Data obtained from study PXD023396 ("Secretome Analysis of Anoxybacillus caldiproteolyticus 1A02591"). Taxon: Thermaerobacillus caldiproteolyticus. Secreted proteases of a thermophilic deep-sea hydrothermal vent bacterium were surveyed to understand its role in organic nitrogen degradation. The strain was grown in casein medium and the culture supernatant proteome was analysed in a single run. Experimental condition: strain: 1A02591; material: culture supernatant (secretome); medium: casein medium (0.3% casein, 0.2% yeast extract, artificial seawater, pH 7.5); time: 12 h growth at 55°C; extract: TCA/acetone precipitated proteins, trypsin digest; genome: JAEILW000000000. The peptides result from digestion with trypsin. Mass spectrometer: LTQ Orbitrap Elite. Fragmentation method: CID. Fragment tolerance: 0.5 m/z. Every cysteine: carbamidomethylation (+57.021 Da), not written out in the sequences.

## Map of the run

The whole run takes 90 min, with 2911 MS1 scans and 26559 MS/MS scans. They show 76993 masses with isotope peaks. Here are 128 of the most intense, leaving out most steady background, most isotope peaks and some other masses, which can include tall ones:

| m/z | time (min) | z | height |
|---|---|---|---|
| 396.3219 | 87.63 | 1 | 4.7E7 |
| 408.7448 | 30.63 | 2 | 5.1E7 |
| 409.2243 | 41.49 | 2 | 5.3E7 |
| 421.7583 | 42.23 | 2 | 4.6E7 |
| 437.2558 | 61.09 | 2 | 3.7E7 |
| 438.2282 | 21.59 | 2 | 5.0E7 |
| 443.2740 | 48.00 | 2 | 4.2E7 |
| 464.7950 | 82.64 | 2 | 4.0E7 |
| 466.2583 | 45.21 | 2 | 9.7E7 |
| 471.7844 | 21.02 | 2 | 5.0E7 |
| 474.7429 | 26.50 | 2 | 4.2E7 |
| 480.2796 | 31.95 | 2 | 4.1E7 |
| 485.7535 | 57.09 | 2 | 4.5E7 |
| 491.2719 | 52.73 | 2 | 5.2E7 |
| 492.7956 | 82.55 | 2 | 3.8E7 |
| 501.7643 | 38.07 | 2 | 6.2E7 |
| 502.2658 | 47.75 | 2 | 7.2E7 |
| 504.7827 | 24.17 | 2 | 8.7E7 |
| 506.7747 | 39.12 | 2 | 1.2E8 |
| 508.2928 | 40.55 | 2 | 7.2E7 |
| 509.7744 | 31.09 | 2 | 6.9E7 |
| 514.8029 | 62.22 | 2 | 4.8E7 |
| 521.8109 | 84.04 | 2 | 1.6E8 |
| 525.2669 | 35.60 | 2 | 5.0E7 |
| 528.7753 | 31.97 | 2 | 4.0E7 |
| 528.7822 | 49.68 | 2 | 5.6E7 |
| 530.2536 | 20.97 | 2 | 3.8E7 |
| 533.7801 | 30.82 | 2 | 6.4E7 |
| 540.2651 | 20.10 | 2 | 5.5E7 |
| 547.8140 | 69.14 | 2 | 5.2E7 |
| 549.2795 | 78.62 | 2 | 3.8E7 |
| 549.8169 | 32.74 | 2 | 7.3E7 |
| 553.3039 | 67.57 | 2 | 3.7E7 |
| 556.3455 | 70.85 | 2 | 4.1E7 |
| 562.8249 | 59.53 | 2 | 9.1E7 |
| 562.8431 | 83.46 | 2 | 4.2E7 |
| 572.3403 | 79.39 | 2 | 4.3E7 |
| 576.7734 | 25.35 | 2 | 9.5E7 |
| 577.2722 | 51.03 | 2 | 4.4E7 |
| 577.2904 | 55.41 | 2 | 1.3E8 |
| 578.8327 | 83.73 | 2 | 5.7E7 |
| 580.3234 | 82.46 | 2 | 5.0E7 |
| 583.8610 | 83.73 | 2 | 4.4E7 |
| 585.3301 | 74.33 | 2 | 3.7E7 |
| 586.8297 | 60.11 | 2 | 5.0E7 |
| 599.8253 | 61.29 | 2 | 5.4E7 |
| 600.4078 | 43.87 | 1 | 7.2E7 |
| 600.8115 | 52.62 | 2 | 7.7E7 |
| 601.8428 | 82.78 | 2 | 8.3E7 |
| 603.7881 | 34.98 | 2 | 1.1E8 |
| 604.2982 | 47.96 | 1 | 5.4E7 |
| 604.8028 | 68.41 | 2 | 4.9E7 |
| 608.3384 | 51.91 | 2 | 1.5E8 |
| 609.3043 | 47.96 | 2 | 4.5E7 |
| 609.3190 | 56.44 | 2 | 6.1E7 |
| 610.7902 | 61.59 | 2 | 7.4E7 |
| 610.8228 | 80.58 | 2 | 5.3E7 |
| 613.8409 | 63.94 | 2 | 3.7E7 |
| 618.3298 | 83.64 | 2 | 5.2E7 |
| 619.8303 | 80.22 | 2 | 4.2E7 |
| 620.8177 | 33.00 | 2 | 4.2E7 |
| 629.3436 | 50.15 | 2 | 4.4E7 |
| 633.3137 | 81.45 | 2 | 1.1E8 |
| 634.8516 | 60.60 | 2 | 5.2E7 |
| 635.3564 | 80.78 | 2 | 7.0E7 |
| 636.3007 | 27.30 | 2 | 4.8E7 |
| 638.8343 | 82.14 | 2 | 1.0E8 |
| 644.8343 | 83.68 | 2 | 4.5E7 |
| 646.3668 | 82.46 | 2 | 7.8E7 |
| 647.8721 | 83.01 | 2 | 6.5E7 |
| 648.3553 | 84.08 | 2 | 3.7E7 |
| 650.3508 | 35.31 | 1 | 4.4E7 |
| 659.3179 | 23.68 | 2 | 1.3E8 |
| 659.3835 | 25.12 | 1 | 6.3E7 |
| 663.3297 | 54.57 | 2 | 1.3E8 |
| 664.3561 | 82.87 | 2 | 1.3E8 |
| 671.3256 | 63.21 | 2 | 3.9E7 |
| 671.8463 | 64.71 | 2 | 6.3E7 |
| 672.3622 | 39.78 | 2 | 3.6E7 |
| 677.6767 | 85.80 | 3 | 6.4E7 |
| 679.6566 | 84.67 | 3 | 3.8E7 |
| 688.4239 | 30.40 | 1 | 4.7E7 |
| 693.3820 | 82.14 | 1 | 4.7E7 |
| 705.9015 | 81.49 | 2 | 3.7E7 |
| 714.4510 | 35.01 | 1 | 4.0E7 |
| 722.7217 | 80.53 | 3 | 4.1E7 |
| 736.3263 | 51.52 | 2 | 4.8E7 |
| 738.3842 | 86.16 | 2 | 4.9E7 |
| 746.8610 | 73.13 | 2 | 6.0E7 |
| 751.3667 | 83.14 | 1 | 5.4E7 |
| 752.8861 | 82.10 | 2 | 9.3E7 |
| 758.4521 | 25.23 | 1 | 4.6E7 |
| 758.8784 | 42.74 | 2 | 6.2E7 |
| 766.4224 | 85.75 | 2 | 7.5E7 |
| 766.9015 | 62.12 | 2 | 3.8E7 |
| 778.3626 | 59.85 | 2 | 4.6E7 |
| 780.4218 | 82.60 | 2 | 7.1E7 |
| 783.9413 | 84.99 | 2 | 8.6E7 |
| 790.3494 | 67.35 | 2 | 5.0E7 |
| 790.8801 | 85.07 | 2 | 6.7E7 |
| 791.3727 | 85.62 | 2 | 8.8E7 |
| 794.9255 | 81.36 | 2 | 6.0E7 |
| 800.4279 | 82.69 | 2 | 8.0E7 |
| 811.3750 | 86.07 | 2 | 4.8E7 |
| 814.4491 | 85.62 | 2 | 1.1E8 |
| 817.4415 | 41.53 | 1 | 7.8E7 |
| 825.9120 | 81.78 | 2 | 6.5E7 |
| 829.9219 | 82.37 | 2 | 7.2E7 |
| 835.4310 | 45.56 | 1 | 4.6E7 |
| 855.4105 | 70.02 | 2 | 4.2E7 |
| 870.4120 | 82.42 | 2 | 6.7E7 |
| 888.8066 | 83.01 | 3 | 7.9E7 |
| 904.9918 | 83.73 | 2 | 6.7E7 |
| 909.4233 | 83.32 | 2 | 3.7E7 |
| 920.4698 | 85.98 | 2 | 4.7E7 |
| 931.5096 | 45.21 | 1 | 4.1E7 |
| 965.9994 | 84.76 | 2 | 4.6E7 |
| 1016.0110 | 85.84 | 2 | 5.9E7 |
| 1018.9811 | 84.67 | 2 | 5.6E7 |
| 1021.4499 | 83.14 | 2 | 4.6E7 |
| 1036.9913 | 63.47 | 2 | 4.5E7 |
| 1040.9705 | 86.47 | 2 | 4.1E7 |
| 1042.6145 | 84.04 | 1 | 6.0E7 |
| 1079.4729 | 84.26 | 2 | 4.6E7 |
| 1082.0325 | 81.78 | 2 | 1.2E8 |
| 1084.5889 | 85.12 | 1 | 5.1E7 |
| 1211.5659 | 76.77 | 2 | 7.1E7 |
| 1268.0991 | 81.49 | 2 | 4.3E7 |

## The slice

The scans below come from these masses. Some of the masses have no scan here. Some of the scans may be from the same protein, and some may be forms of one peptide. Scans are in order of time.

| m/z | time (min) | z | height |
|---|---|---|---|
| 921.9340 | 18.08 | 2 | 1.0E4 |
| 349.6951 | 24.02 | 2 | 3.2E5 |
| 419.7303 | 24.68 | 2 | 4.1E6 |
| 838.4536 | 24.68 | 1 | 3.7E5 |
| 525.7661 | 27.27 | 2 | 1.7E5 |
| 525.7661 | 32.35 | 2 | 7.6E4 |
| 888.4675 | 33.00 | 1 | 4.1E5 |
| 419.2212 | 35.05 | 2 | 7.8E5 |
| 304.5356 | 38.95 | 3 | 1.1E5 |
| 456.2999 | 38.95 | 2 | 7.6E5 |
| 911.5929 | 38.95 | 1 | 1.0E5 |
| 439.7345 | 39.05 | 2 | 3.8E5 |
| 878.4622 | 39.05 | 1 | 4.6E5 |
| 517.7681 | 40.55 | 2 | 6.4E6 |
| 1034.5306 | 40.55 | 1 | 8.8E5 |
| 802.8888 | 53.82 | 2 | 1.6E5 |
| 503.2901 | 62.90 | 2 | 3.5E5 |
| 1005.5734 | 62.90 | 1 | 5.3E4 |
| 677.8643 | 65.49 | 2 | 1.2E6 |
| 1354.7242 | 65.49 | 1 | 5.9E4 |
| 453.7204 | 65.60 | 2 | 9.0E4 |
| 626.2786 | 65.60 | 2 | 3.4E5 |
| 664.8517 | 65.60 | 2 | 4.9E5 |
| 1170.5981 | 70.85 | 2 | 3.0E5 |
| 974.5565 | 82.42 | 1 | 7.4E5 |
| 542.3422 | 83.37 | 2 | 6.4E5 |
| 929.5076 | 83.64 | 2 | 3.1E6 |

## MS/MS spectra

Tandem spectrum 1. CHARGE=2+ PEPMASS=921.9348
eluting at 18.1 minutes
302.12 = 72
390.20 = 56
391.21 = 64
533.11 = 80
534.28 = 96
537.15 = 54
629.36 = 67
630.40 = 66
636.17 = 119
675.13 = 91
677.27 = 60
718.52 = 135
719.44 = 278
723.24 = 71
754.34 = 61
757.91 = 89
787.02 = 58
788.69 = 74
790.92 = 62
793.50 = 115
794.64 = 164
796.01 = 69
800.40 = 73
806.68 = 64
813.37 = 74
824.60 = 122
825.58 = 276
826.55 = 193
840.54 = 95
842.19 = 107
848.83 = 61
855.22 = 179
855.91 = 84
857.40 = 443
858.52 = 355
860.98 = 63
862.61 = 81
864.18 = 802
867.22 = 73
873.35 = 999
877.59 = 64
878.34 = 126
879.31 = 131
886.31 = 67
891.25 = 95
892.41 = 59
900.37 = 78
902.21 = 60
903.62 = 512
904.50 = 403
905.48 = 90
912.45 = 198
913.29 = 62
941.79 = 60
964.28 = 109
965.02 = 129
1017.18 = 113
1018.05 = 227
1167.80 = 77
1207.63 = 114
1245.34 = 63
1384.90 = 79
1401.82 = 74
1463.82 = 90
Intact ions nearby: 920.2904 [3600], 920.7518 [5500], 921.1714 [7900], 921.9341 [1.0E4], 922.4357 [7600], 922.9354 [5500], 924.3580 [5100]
Matched peaks: no assignments
Candidate: not identified

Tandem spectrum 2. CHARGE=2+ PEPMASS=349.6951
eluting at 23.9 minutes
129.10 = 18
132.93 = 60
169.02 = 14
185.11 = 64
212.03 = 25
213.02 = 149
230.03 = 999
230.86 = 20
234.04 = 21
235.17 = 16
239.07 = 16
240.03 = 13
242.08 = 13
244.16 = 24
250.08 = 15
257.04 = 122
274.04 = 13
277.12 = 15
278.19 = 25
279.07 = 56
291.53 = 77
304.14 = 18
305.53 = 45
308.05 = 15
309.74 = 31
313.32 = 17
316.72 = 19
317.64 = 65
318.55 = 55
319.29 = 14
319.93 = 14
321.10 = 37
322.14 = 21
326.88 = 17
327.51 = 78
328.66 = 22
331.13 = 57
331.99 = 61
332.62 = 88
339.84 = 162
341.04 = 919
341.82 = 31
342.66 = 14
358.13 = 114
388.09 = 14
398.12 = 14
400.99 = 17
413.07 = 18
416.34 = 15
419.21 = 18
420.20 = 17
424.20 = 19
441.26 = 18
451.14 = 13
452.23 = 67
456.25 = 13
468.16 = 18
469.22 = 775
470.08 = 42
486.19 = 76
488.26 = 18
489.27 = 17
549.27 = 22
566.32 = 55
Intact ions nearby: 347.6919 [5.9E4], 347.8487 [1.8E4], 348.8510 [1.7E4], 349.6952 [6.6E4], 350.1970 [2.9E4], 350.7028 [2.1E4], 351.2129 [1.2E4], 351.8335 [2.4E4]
Matched peaks: no assignments
Candidate: unidentified

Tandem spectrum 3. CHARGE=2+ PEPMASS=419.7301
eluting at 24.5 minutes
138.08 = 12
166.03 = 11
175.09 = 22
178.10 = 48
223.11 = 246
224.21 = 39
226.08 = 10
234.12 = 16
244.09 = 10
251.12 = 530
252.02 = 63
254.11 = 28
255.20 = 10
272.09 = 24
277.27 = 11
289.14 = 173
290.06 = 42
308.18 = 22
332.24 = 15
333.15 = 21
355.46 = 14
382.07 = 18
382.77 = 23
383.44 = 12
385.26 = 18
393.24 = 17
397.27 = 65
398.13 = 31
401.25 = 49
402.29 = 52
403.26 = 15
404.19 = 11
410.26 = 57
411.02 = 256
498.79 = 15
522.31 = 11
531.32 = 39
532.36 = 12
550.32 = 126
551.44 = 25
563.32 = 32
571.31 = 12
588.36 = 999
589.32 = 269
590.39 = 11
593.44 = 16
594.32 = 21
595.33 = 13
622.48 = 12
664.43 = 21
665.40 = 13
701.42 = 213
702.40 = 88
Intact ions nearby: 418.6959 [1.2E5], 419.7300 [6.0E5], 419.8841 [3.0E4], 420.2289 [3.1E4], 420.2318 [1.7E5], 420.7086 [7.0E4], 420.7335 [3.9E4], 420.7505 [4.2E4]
Matched peaks: 175.09 y1, 289.14 y2, 531.32 y4, 588.36 y5, 701.42 y6, 251.12 b2, 308.18 b3, 550.32 b5, 664.43 b6, 272.09 y2-NH3, 401.25 y3-NH3, 223.11 a2, 411.02 prec-H2O²⁺, 551.44 b5 M+1, 589.32 y5 M+1, 702.40 y6 M+1
Candidate: HLGIENR, probability 98%
Source protein: Imidazolonepropionase-like amidohydrolase (HNR31_002937, A0A7V9Z8T0, Thermaerobacillus caldiproteolyticus)

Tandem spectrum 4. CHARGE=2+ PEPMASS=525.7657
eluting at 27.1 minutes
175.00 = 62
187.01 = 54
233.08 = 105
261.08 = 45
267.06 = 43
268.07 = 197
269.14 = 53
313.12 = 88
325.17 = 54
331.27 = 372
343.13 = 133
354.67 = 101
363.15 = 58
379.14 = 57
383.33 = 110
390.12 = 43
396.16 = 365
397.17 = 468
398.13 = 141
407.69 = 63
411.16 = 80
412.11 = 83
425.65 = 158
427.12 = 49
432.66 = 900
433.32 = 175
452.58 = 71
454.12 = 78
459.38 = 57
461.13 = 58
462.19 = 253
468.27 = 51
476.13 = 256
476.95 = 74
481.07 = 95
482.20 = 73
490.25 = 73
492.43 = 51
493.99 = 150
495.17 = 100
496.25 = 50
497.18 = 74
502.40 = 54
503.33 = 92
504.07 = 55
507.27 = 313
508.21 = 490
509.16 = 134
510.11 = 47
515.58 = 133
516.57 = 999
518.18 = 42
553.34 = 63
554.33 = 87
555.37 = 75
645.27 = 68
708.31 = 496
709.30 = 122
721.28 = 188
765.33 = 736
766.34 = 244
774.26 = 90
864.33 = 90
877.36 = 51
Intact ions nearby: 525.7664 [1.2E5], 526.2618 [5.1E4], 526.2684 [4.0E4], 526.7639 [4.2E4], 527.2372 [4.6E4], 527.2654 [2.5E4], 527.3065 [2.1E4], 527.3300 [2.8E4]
Matched peaks: 175.00 y1, 363.15 y3, 708.31 y6, 354.67 y6²⁺, 765.33 y7, 383.33 y7²⁺, 864.33 y8, 432.66 y8²⁺, 476.13 y9²⁺, 187.01 b2, 343.13 b4, 268.07 b3-H2O, 325.17 b4-H2O, 516.57 prec-H2O²⁺, 709.30 y6 M+1, 766.34 y7 M+1
Candidate: VSVGPTM(+15.99)STR, probability 99%
Source protein: Imidazolonepropionase-like amidohydrolase (HNR31_002937, A0A7V9Z8T0, Thermaerobacillus caldiproteolyticus)

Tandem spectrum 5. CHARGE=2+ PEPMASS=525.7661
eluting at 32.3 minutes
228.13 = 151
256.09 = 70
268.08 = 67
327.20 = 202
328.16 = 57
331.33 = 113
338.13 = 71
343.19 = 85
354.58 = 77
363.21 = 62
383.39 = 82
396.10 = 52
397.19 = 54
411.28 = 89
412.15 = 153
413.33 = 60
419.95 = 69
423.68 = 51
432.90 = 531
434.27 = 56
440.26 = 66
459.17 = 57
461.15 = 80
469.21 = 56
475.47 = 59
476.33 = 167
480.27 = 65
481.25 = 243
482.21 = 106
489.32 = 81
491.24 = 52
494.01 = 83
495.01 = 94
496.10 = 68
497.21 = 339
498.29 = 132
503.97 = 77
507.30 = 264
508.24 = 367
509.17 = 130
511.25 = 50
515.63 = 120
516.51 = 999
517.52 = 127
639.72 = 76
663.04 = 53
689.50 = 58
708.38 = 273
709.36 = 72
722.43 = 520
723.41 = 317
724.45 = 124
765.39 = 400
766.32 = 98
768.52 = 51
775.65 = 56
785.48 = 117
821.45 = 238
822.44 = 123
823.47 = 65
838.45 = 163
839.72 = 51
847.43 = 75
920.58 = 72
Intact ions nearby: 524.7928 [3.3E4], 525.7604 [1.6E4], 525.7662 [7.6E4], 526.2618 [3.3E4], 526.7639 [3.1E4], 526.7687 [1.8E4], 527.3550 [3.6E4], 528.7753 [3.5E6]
The same precursor as scan 4, but 5 min later. The peaks in common include that scan's b4, y3, y6, y7, y7²⁺, y8²⁺ and y9²⁺.
Matched peaks: 363.21 y3, 708.38 y6, 765.39 y7, 383.39 y7²⁺, 432.90 y8²⁺, 476.33 y9²⁺, 343.19 b4, 440.26 b5, 847.43 y8-NH3, 268.08 b3-H2O, 516.51 prec-H2O²⁺, 709.36 y6 M+1, 766.32 y7 M+1
Candidate: VSVGPTM(+15.99)STR, probability 99%
Source protein: Imidazolonepropionase-like amidohydrolase (HNR31_002937, A0A7V9Z8T0, Thermaerobacillus caldiproteolyticus)

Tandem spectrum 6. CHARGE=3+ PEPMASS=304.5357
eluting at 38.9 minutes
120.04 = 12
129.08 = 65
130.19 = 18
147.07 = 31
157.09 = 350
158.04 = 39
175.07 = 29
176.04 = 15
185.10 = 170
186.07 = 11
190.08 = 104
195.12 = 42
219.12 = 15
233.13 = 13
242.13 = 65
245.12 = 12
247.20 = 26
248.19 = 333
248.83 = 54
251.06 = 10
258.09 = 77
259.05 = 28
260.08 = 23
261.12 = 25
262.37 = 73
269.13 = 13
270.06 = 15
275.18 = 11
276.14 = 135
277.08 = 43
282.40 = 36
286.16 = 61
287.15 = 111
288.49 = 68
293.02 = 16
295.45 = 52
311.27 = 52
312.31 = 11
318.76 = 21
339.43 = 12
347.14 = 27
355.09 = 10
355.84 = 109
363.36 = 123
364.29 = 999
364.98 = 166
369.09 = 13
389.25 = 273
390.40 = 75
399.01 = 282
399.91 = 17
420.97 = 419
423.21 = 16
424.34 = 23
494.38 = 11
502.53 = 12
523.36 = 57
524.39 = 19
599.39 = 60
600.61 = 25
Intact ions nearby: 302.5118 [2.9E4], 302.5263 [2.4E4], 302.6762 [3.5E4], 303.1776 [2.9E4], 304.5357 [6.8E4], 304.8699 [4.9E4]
Matched peaks: 147.07 y1, 276.14 y2, 389.25 y3, 599.39 y5, 364.29 y6²⁺, 420.97 y7²⁺, 185.10 b2, 523.36 b5, 262.37 b5²⁺, 318.76 b6²⁺, 129.08 y1-H2O, 157.09 a2, 390.40 y3 M+1, 524.39 b5 M+1
Candidate: AIKPILEK, probability 99%
Source protein: Lipoprotein (HNR31_002340, A0A7V9Z7M0, Thermaerobacillus caldiproteolyticus)

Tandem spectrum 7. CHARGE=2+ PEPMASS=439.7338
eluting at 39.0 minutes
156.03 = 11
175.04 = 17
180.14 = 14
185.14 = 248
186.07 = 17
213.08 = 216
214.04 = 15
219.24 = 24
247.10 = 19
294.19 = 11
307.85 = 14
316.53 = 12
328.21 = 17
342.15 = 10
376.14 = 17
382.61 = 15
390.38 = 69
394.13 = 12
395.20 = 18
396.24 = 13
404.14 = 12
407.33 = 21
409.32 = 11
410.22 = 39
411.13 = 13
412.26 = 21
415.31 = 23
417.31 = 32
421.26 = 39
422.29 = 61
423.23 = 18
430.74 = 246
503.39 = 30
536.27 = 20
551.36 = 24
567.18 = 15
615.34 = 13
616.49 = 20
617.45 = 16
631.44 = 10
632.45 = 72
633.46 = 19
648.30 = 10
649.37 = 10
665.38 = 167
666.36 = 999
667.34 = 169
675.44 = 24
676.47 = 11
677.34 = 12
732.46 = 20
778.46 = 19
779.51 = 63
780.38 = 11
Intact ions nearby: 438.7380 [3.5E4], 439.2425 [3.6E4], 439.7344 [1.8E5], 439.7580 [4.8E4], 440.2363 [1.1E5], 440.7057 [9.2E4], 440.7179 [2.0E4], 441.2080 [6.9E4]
Matched peaks: 422.29 y3, 551.36 y4, 666.36 y5, 779.51 y6, 390.38 y6²⁺, 213.08 b2, 732.46 b6, 185.14 a2, 430.74 prec-H2O²⁺, 423.23 y3 M+1, 667.34 y5 M+1, 780.38 y6 M+1
Candidate: VIDEQFK, probability 99%
Source protein: Lipoprotein (HNR31_002340, A0A7V9Z7M0, Thermaerobacillus caldiproteolyticus)

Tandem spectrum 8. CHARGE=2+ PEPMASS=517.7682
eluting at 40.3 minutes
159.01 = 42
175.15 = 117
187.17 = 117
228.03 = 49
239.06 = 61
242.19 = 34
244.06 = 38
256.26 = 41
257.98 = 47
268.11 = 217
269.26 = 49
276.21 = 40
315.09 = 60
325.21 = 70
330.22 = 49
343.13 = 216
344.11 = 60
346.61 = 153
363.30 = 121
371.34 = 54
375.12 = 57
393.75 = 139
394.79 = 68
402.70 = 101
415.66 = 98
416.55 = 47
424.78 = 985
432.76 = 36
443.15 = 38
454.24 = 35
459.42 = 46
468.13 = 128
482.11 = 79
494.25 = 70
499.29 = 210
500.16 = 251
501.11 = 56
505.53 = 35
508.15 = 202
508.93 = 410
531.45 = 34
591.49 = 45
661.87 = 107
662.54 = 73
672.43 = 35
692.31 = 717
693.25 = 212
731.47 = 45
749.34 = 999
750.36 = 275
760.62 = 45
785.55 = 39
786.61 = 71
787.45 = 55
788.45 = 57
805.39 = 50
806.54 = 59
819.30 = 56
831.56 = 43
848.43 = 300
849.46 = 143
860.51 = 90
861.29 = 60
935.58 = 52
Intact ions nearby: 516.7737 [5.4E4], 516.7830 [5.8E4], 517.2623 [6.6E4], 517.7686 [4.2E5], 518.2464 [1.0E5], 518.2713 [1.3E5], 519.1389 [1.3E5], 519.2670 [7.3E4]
Compared with scan 4, the neutral mass is about 16.00 Da lighter. Recurring here: scan 4's b2, b4, y1 and y3. Moved by the same mass, divided by the ion's charge: that scan's y6 to 692.31, y6²⁺ to 346.61, y7 to 749.34, y8 to 848.43, y8²⁺ to 424.78.
Matched peaks: 175.15 y1, 276.21 y2, 363.30 y3, 494.25 y4, 692.31 y6, 346.61 y6²⁺, 749.34 y7, 848.43 y8, 424.78 y8²⁺, 935.58 y9, 468.13 y9²⁺, 187.17 b2, 343.13 b4, 672.43 b7, 860.51 b9, 268.11 b3-H2O, 325.21 b4-H2O, 508.93 prec-H2O²⁺, 693.25 y6 M+1, 750.36 y7 M+1, 849.46 y8 M+1
Candidate: VSVGPTMSTR, probability 99%
Source protein: Imidazolonepropionase-like amidohydrolase (HNR31_002937, A0A7V9Z8T0, Thermaerobacillus caldiproteolyticus)

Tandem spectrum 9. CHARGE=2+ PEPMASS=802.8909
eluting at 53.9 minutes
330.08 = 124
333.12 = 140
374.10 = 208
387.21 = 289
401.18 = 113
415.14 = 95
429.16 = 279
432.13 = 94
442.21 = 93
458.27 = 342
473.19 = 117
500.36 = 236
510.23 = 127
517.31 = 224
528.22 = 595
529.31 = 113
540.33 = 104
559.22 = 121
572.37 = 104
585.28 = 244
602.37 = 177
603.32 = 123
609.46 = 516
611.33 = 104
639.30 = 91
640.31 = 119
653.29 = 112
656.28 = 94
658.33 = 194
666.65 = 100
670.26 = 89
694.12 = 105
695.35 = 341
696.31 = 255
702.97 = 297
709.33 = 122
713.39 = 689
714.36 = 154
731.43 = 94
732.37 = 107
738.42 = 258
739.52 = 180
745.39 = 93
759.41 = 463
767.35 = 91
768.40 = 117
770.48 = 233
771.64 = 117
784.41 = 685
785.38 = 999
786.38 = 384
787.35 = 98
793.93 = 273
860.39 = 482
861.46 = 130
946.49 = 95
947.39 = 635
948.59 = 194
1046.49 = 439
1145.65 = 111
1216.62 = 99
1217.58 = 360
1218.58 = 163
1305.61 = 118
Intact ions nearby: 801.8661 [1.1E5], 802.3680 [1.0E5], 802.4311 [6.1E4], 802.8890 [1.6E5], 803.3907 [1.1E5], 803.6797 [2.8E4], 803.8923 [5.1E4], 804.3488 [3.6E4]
Matched peaks: 860.39 y8, 947.39 y9, 1046.49 y10, 1145.65 y11, 1305.61 y12, 653.29 y12²⁺, 702.97 y13²⁺, 559.22 b5, 658.33 b6, 745.39 b7, 442.21 b4-H2O, 640.31 b6-H2O, 784.41 b8-H2O, 432.13 a4, 793.93 prec-H2O²⁺, 861.46 y8 M+1, 948.59 y9 M+1
Candidate: TVVCVVSGGNNDIDR, probability 90%
Source protein: L-threonine dehydratase (ilvA, A0A7V9Z8E0, Thermaerobacillus caldiproteolyticus)

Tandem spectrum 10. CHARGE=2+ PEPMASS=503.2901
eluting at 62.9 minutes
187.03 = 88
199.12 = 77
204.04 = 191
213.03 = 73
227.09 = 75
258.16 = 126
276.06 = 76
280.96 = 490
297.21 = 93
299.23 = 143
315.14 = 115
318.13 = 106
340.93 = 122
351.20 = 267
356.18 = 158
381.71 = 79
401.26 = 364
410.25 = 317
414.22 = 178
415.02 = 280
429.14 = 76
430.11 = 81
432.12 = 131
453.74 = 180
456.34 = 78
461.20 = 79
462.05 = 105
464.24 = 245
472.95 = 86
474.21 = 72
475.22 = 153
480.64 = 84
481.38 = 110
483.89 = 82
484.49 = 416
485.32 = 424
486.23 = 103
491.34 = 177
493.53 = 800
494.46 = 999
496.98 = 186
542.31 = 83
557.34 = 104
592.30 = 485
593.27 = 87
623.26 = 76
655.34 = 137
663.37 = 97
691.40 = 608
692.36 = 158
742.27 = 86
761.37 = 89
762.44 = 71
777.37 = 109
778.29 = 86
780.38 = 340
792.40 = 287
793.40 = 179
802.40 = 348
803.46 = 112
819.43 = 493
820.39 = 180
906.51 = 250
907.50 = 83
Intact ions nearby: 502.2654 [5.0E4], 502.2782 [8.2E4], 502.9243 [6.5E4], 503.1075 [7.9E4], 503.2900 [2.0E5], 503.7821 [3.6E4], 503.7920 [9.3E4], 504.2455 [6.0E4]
Matched peaks: 204.04 y2, 351.20 y3, 464.24 y4, 592.30 y5, 691.40 y6, 819.43 y7, 410.25 y7²⁺, 906.51 y8, 453.74 y8²⁺, 187.03 b2, 315.14 b3, 414.22 b4, 542.31 b5, 655.34 b6, 802.40 b7, 494.46 prec-H2O²⁺, 593.27 y5 M+1, 692.36 y6 M+1, 803.46 b7 M+1, 820.39 y7 M+1, 907.50 y8 M+1
Candidate: VSQVQLFGK, probability 99%
Source protein: L-threonine dehydratase (ilvA, A0A7V9Z8E0, Thermaerobacillus caldiproteolyticus)

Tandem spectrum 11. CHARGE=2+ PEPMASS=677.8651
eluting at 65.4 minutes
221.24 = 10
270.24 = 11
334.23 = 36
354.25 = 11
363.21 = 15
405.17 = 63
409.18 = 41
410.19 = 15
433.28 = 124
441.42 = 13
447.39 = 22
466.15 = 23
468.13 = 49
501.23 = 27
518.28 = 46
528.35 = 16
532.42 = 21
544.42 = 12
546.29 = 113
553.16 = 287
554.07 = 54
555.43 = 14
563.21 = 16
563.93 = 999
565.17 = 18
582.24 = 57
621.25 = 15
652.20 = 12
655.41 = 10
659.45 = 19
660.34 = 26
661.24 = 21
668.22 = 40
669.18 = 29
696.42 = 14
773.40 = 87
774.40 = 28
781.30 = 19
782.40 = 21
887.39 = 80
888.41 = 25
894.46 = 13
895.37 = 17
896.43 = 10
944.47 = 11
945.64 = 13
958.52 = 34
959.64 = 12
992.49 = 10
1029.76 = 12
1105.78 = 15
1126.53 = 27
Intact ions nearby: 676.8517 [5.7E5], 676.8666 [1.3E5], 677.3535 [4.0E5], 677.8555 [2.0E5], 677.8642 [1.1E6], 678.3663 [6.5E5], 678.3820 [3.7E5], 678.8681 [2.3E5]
Matched peaks: 563.21 y5, 773.40 y7, 887.39 y8, 958.52 y9, 1126.53 y11, 563.93 y11²⁺, 468.13 b5, 582.24 b6, 992.49 b10, 546.29 y5-NH3, 888.41 y8 M+1, 959.64 y9 M+1
Candidate: LDPAANPLTVSEK, probability 99%
Source protein: Lipoprotein (HNR31_002340, A0A7V9Z7M0, Thermaerobacillus caldiproteolyticus)

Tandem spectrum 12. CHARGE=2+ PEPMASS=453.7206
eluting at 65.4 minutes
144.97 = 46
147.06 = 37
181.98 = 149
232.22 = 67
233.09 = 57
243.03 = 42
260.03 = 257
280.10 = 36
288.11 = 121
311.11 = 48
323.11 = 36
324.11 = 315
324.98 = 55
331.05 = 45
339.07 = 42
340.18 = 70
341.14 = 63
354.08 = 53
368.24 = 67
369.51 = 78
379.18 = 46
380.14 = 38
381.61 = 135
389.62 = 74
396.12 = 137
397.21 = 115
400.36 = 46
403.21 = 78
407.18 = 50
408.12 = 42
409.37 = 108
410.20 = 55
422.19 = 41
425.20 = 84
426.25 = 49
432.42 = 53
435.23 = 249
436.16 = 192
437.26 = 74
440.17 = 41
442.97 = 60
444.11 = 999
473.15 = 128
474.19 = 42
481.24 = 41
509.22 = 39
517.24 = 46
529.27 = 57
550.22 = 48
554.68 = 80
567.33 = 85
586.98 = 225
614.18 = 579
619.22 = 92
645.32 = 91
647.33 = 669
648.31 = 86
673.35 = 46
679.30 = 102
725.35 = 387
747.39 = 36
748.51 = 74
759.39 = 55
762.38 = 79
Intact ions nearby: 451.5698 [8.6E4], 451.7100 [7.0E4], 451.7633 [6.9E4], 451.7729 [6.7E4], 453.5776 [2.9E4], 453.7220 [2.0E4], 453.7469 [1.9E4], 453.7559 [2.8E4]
Matched peaks: 288.11 y2, 403.21 y3, 550.22 y4, 647.33 y5, 324.11 y5²⁺, 762.38 y6, 381.61 y6²⁺, 144.97 b2, 260.03 b3, 619.22 b6, 339.07 b4-H2O, 648.31 y5 M+1
Candidate: SGDPFDLR, probability 99%
Source protein: Imidazolonepropionase-like amidohydrolase (HNR31_002937, A0A7V9Z8T0, Thermaerobacillus caldiproteolyticus)

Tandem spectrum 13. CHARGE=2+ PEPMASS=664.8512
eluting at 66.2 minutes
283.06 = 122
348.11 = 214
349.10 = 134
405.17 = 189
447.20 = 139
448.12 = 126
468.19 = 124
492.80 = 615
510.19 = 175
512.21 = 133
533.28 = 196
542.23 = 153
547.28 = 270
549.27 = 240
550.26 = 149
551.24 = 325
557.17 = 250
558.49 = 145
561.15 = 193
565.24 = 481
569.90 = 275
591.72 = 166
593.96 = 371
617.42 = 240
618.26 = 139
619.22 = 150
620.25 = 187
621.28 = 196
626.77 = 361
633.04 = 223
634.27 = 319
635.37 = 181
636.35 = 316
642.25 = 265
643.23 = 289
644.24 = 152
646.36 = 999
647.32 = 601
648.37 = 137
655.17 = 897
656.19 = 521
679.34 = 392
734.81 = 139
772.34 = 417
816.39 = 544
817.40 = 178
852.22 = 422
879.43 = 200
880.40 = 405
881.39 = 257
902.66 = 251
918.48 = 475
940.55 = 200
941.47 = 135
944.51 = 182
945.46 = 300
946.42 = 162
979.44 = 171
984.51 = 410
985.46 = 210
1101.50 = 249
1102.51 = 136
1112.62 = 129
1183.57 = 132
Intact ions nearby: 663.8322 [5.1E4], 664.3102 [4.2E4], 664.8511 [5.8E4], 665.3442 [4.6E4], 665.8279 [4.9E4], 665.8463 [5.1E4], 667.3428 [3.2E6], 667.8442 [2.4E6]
Matched peaks: 533.28 y5, 816.39 y8, 945.46 y9, 1101.50 y11, 551.24 y11²⁺, 512.21 b5, 348.11 y3-NH3, 655.17 prec-H2O²⁺, 817.40 y8 M+1, 946.42 y9 M+1, 1102.51 y11 M+1
Candidate: LIGVEPEGAPSMK selected as M+1, probability 45%
Source protein: L-threonine dehydratase (ilvA, A0A7V9Z8E0, Thermaerobacillus caldiproteolyticus), if the peptide is right

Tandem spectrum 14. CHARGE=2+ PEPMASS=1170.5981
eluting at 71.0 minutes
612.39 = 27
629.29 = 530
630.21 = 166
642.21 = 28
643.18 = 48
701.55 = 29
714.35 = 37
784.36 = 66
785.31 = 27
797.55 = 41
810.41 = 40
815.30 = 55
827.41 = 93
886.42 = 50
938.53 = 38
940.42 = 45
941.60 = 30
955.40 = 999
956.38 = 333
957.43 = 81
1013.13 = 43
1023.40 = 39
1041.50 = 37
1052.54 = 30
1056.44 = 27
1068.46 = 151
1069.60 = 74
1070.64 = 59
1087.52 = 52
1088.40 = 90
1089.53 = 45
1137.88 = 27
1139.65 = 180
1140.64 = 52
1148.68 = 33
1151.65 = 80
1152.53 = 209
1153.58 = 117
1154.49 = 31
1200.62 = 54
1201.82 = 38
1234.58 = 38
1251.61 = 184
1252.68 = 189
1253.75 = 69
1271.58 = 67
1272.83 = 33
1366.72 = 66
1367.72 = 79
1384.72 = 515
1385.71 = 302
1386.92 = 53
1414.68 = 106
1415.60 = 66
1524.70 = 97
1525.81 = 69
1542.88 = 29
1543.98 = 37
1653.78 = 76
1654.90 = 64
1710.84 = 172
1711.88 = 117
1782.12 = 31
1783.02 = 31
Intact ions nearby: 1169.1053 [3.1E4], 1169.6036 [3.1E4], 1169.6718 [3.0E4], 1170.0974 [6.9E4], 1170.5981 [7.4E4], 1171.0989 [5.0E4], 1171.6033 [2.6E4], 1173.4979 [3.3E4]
Matched peaks: 629.29 y6, 955.40 y9, 1068.46 y10, 1139.65 y11, 1252.68 y12, 1524.70 y15, 1653.78 y16, 827.41 y16²⁺, 815.30 b7, 1087.52 b10, 1200.62 b11, 1271.58 b12, 1384.72 b13, 1710.84 b16, 1234.58 y12-H2O, 1366.72 b13-H2O, 1367.72 b13-NH3, 630.21 y6 M+1, 956.38 y9 M+1, 1140.64 y11 M+1, 1201.82 b11 M+1, 1385.71 b13 M+1, 1525.81 y15 M+1, 1654.90 y16 M+1, 1711.88 b16 M+1
Candidate: SLDEIKEGSQIAIPNDPTNAAR selected as M+1, probability 90%
Source protein: Lipoprotein (HNR31_002340, A0A7V9Z7M0, Thermaerobacillus caldiproteolyticus)

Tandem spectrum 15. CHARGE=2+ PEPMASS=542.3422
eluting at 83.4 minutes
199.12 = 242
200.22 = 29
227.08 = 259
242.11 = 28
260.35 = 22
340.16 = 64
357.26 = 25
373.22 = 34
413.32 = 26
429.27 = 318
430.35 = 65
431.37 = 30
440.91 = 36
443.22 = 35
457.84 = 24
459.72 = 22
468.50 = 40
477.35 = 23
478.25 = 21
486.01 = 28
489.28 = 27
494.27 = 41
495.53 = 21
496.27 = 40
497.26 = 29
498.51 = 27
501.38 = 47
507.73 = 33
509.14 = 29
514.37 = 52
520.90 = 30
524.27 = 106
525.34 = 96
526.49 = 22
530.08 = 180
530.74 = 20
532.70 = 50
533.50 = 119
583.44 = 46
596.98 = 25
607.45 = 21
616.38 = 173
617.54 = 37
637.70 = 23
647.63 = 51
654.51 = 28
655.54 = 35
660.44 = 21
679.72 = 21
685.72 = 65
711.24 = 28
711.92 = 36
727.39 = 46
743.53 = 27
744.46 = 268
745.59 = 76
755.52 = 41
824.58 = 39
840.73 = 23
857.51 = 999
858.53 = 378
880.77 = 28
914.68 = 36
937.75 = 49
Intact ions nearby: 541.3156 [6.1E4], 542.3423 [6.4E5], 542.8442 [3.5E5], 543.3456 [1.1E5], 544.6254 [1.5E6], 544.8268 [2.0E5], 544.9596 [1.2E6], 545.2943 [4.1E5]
Matched peaks: 260.35 y2, 373.22 y3, 430.35 y4, 501.38 y5, 616.38 y6, 744.46 y7, 857.51 y8, 429.27 y8²⁺, 227.08 b2, 468.50 b4, 583.44 b5, 654.51 b6, 824.58 b8, 937.75 b9, 413.32 y4-NH3, 727.39 y7-NH3, 199.12 a2, 533.50 prec-H2O²⁺, 617.54 y6 M+1, 745.59 y7 M+1, 858.53 y8 M+1
Candidate: LILQDAGLIK, probability 99%
Source protein: Lipoprotein (HNR31_002340, A0A7V9Z7M0, Thermaerobacillus caldiproteolyticus)

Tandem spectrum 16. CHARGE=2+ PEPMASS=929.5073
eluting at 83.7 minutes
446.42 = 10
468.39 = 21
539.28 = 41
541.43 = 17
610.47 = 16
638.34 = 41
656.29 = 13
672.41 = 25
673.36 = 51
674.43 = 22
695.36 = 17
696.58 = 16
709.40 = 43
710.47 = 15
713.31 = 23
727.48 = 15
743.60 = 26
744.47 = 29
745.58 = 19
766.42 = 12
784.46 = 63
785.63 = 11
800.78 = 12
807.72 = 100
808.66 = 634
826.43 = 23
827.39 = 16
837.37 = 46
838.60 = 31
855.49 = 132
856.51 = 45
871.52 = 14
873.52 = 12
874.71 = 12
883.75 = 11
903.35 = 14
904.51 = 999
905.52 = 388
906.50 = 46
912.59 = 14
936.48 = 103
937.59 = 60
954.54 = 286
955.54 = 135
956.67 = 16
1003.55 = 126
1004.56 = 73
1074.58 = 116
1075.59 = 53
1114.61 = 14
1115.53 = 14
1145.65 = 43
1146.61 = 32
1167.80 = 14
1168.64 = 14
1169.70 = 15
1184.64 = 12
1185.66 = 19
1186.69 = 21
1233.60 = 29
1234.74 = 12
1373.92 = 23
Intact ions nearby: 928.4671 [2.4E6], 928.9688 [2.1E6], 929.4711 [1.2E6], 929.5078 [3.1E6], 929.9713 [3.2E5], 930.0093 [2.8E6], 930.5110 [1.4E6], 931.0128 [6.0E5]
Matched peaks: 904.51 y9, 1003.55 y10, 1074.58 y11, 1145.65 y12, 713.31 b7, 784.46 b8, 855.49 b9, 954.54 b10, 468.39 b5-NH3, 837.37 b9-H2O, 936.48 b10-H2O, 785.63 b8 M+1, 856.51 b9 M+1, 905.52 y9 M+1, 955.54 b10 M+1, 1004.56 y10 M+1, 1075.59 y11 M+1, 1146.61 y12 M+1
Candidate: AVQSVDLAAVPGNYALAAK, probability 90%
Source protein: Lipoprotein (HNR31_002340, A0A7V9Z7M0, Thermaerobacillus caldiproteolyticus)

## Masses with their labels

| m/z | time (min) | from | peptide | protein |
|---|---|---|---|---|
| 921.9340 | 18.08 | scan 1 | unlabelled | - |
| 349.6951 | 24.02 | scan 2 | unlabelled | - |
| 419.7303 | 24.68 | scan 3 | HLGIENR | Imidazolonepropionase-like amidohydrolase (A0A7V9Z8T0) |
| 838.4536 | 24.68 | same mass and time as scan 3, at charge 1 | HLGIENR | Imidazolonepropionase-like amidohydrolase (A0A7V9Z8T0) |
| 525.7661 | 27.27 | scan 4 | VSVGPTM(+15.99)STR | Imidazolonepropionase-like amidohydrolase (A0A7V9Z8T0) |
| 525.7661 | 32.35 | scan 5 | VSVGPTM(+15.99)STR | Imidazolonepropionase-like amidohydrolase (A0A7V9Z8T0) |
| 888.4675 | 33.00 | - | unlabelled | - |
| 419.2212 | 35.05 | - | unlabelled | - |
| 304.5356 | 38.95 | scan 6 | AIKPILEK | Lipoprotein (A0A7V9Z7M0) |
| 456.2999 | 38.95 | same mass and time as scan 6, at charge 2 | AIKPILEK | Lipoprotein (A0A7V9Z7M0) |
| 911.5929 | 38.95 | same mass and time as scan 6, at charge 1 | AIKPILEK | Lipoprotein (A0A7V9Z7M0) |
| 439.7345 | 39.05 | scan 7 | VIDEQFK | Lipoprotein (A0A7V9Z7M0) |
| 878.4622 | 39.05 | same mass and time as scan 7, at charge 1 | VIDEQFK | Lipoprotein (A0A7V9Z7M0) |
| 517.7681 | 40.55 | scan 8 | VSVGPTMSTR | Imidazolonepropionase-like amidohydrolase (A0A7V9Z8T0) |
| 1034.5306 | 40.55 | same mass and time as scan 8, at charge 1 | VSVGPTMSTR | Imidazolonepropionase-like amidohydrolase (A0A7V9Z8T0) |
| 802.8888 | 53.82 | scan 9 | TVVCVVSGGNNDIDR | ilvA |
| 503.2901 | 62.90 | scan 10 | VSQVQLFGK | ilvA |
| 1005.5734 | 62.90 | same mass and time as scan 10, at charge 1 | VSQVQLFGK | ilvA |
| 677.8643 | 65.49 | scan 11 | LDPAANPLTVSEK | Lipoprotein (A0A7V9Z7M0) |
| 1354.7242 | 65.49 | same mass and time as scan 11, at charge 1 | LDPAANPLTVSEK | Lipoprotein (A0A7V9Z7M0) |
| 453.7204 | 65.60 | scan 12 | SGDPFDLR | Imidazolonepropionase-like amidohydrolase (A0A7V9Z8T0) |
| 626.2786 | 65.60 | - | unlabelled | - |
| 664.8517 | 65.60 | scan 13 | LIGVEPEGAPSMK selected as M+1 (only a guess) | ilvA, if the peptide is right |
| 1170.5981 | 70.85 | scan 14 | SLDEIKEGSQIAIPNDPTNAAR selected as M+1 | Lipoprotein (A0A7V9Z7M0) |
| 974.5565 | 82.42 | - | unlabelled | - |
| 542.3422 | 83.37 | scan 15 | LILQDAGLIK | Lipoprotein (A0A7V9Z7M0) |
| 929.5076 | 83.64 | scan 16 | AVQSVDLAAVPGNYALAAK | Lipoprotein (A0A7V9Z7M0) |

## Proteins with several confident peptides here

- Scans 3, 4, 5, 8 and 12: 3 peptides of Imidazolonepropionase-like amidohydrolase (HNR31_002937, A0A7V9Z8T0, Thermaerobacillus caldiproteolyticus). These scans cover residues 264-273, 338-344 and 360-367 of its 384 residues.
- Scans 6, 7, 11, 14, 15 and 16: 6 peptides of Lipoprotein (HNR31_002340, A0A7V9Z7M0, Thermaerobacillus caldiproteolyticus). These scans cover residues 51-58, 125-146, 149-171, 193-211 and 258-264 of its 277 residues.
- Scans 9 and 10: 2 peptides of L-threonine dehydratase (ilvA, A0A7V9Z8E0, Thermaerobacillus caldiproteolyticus). These scans cover residues 117-125 and 310-324 of its 423 residues. Scan 13 may belong here too.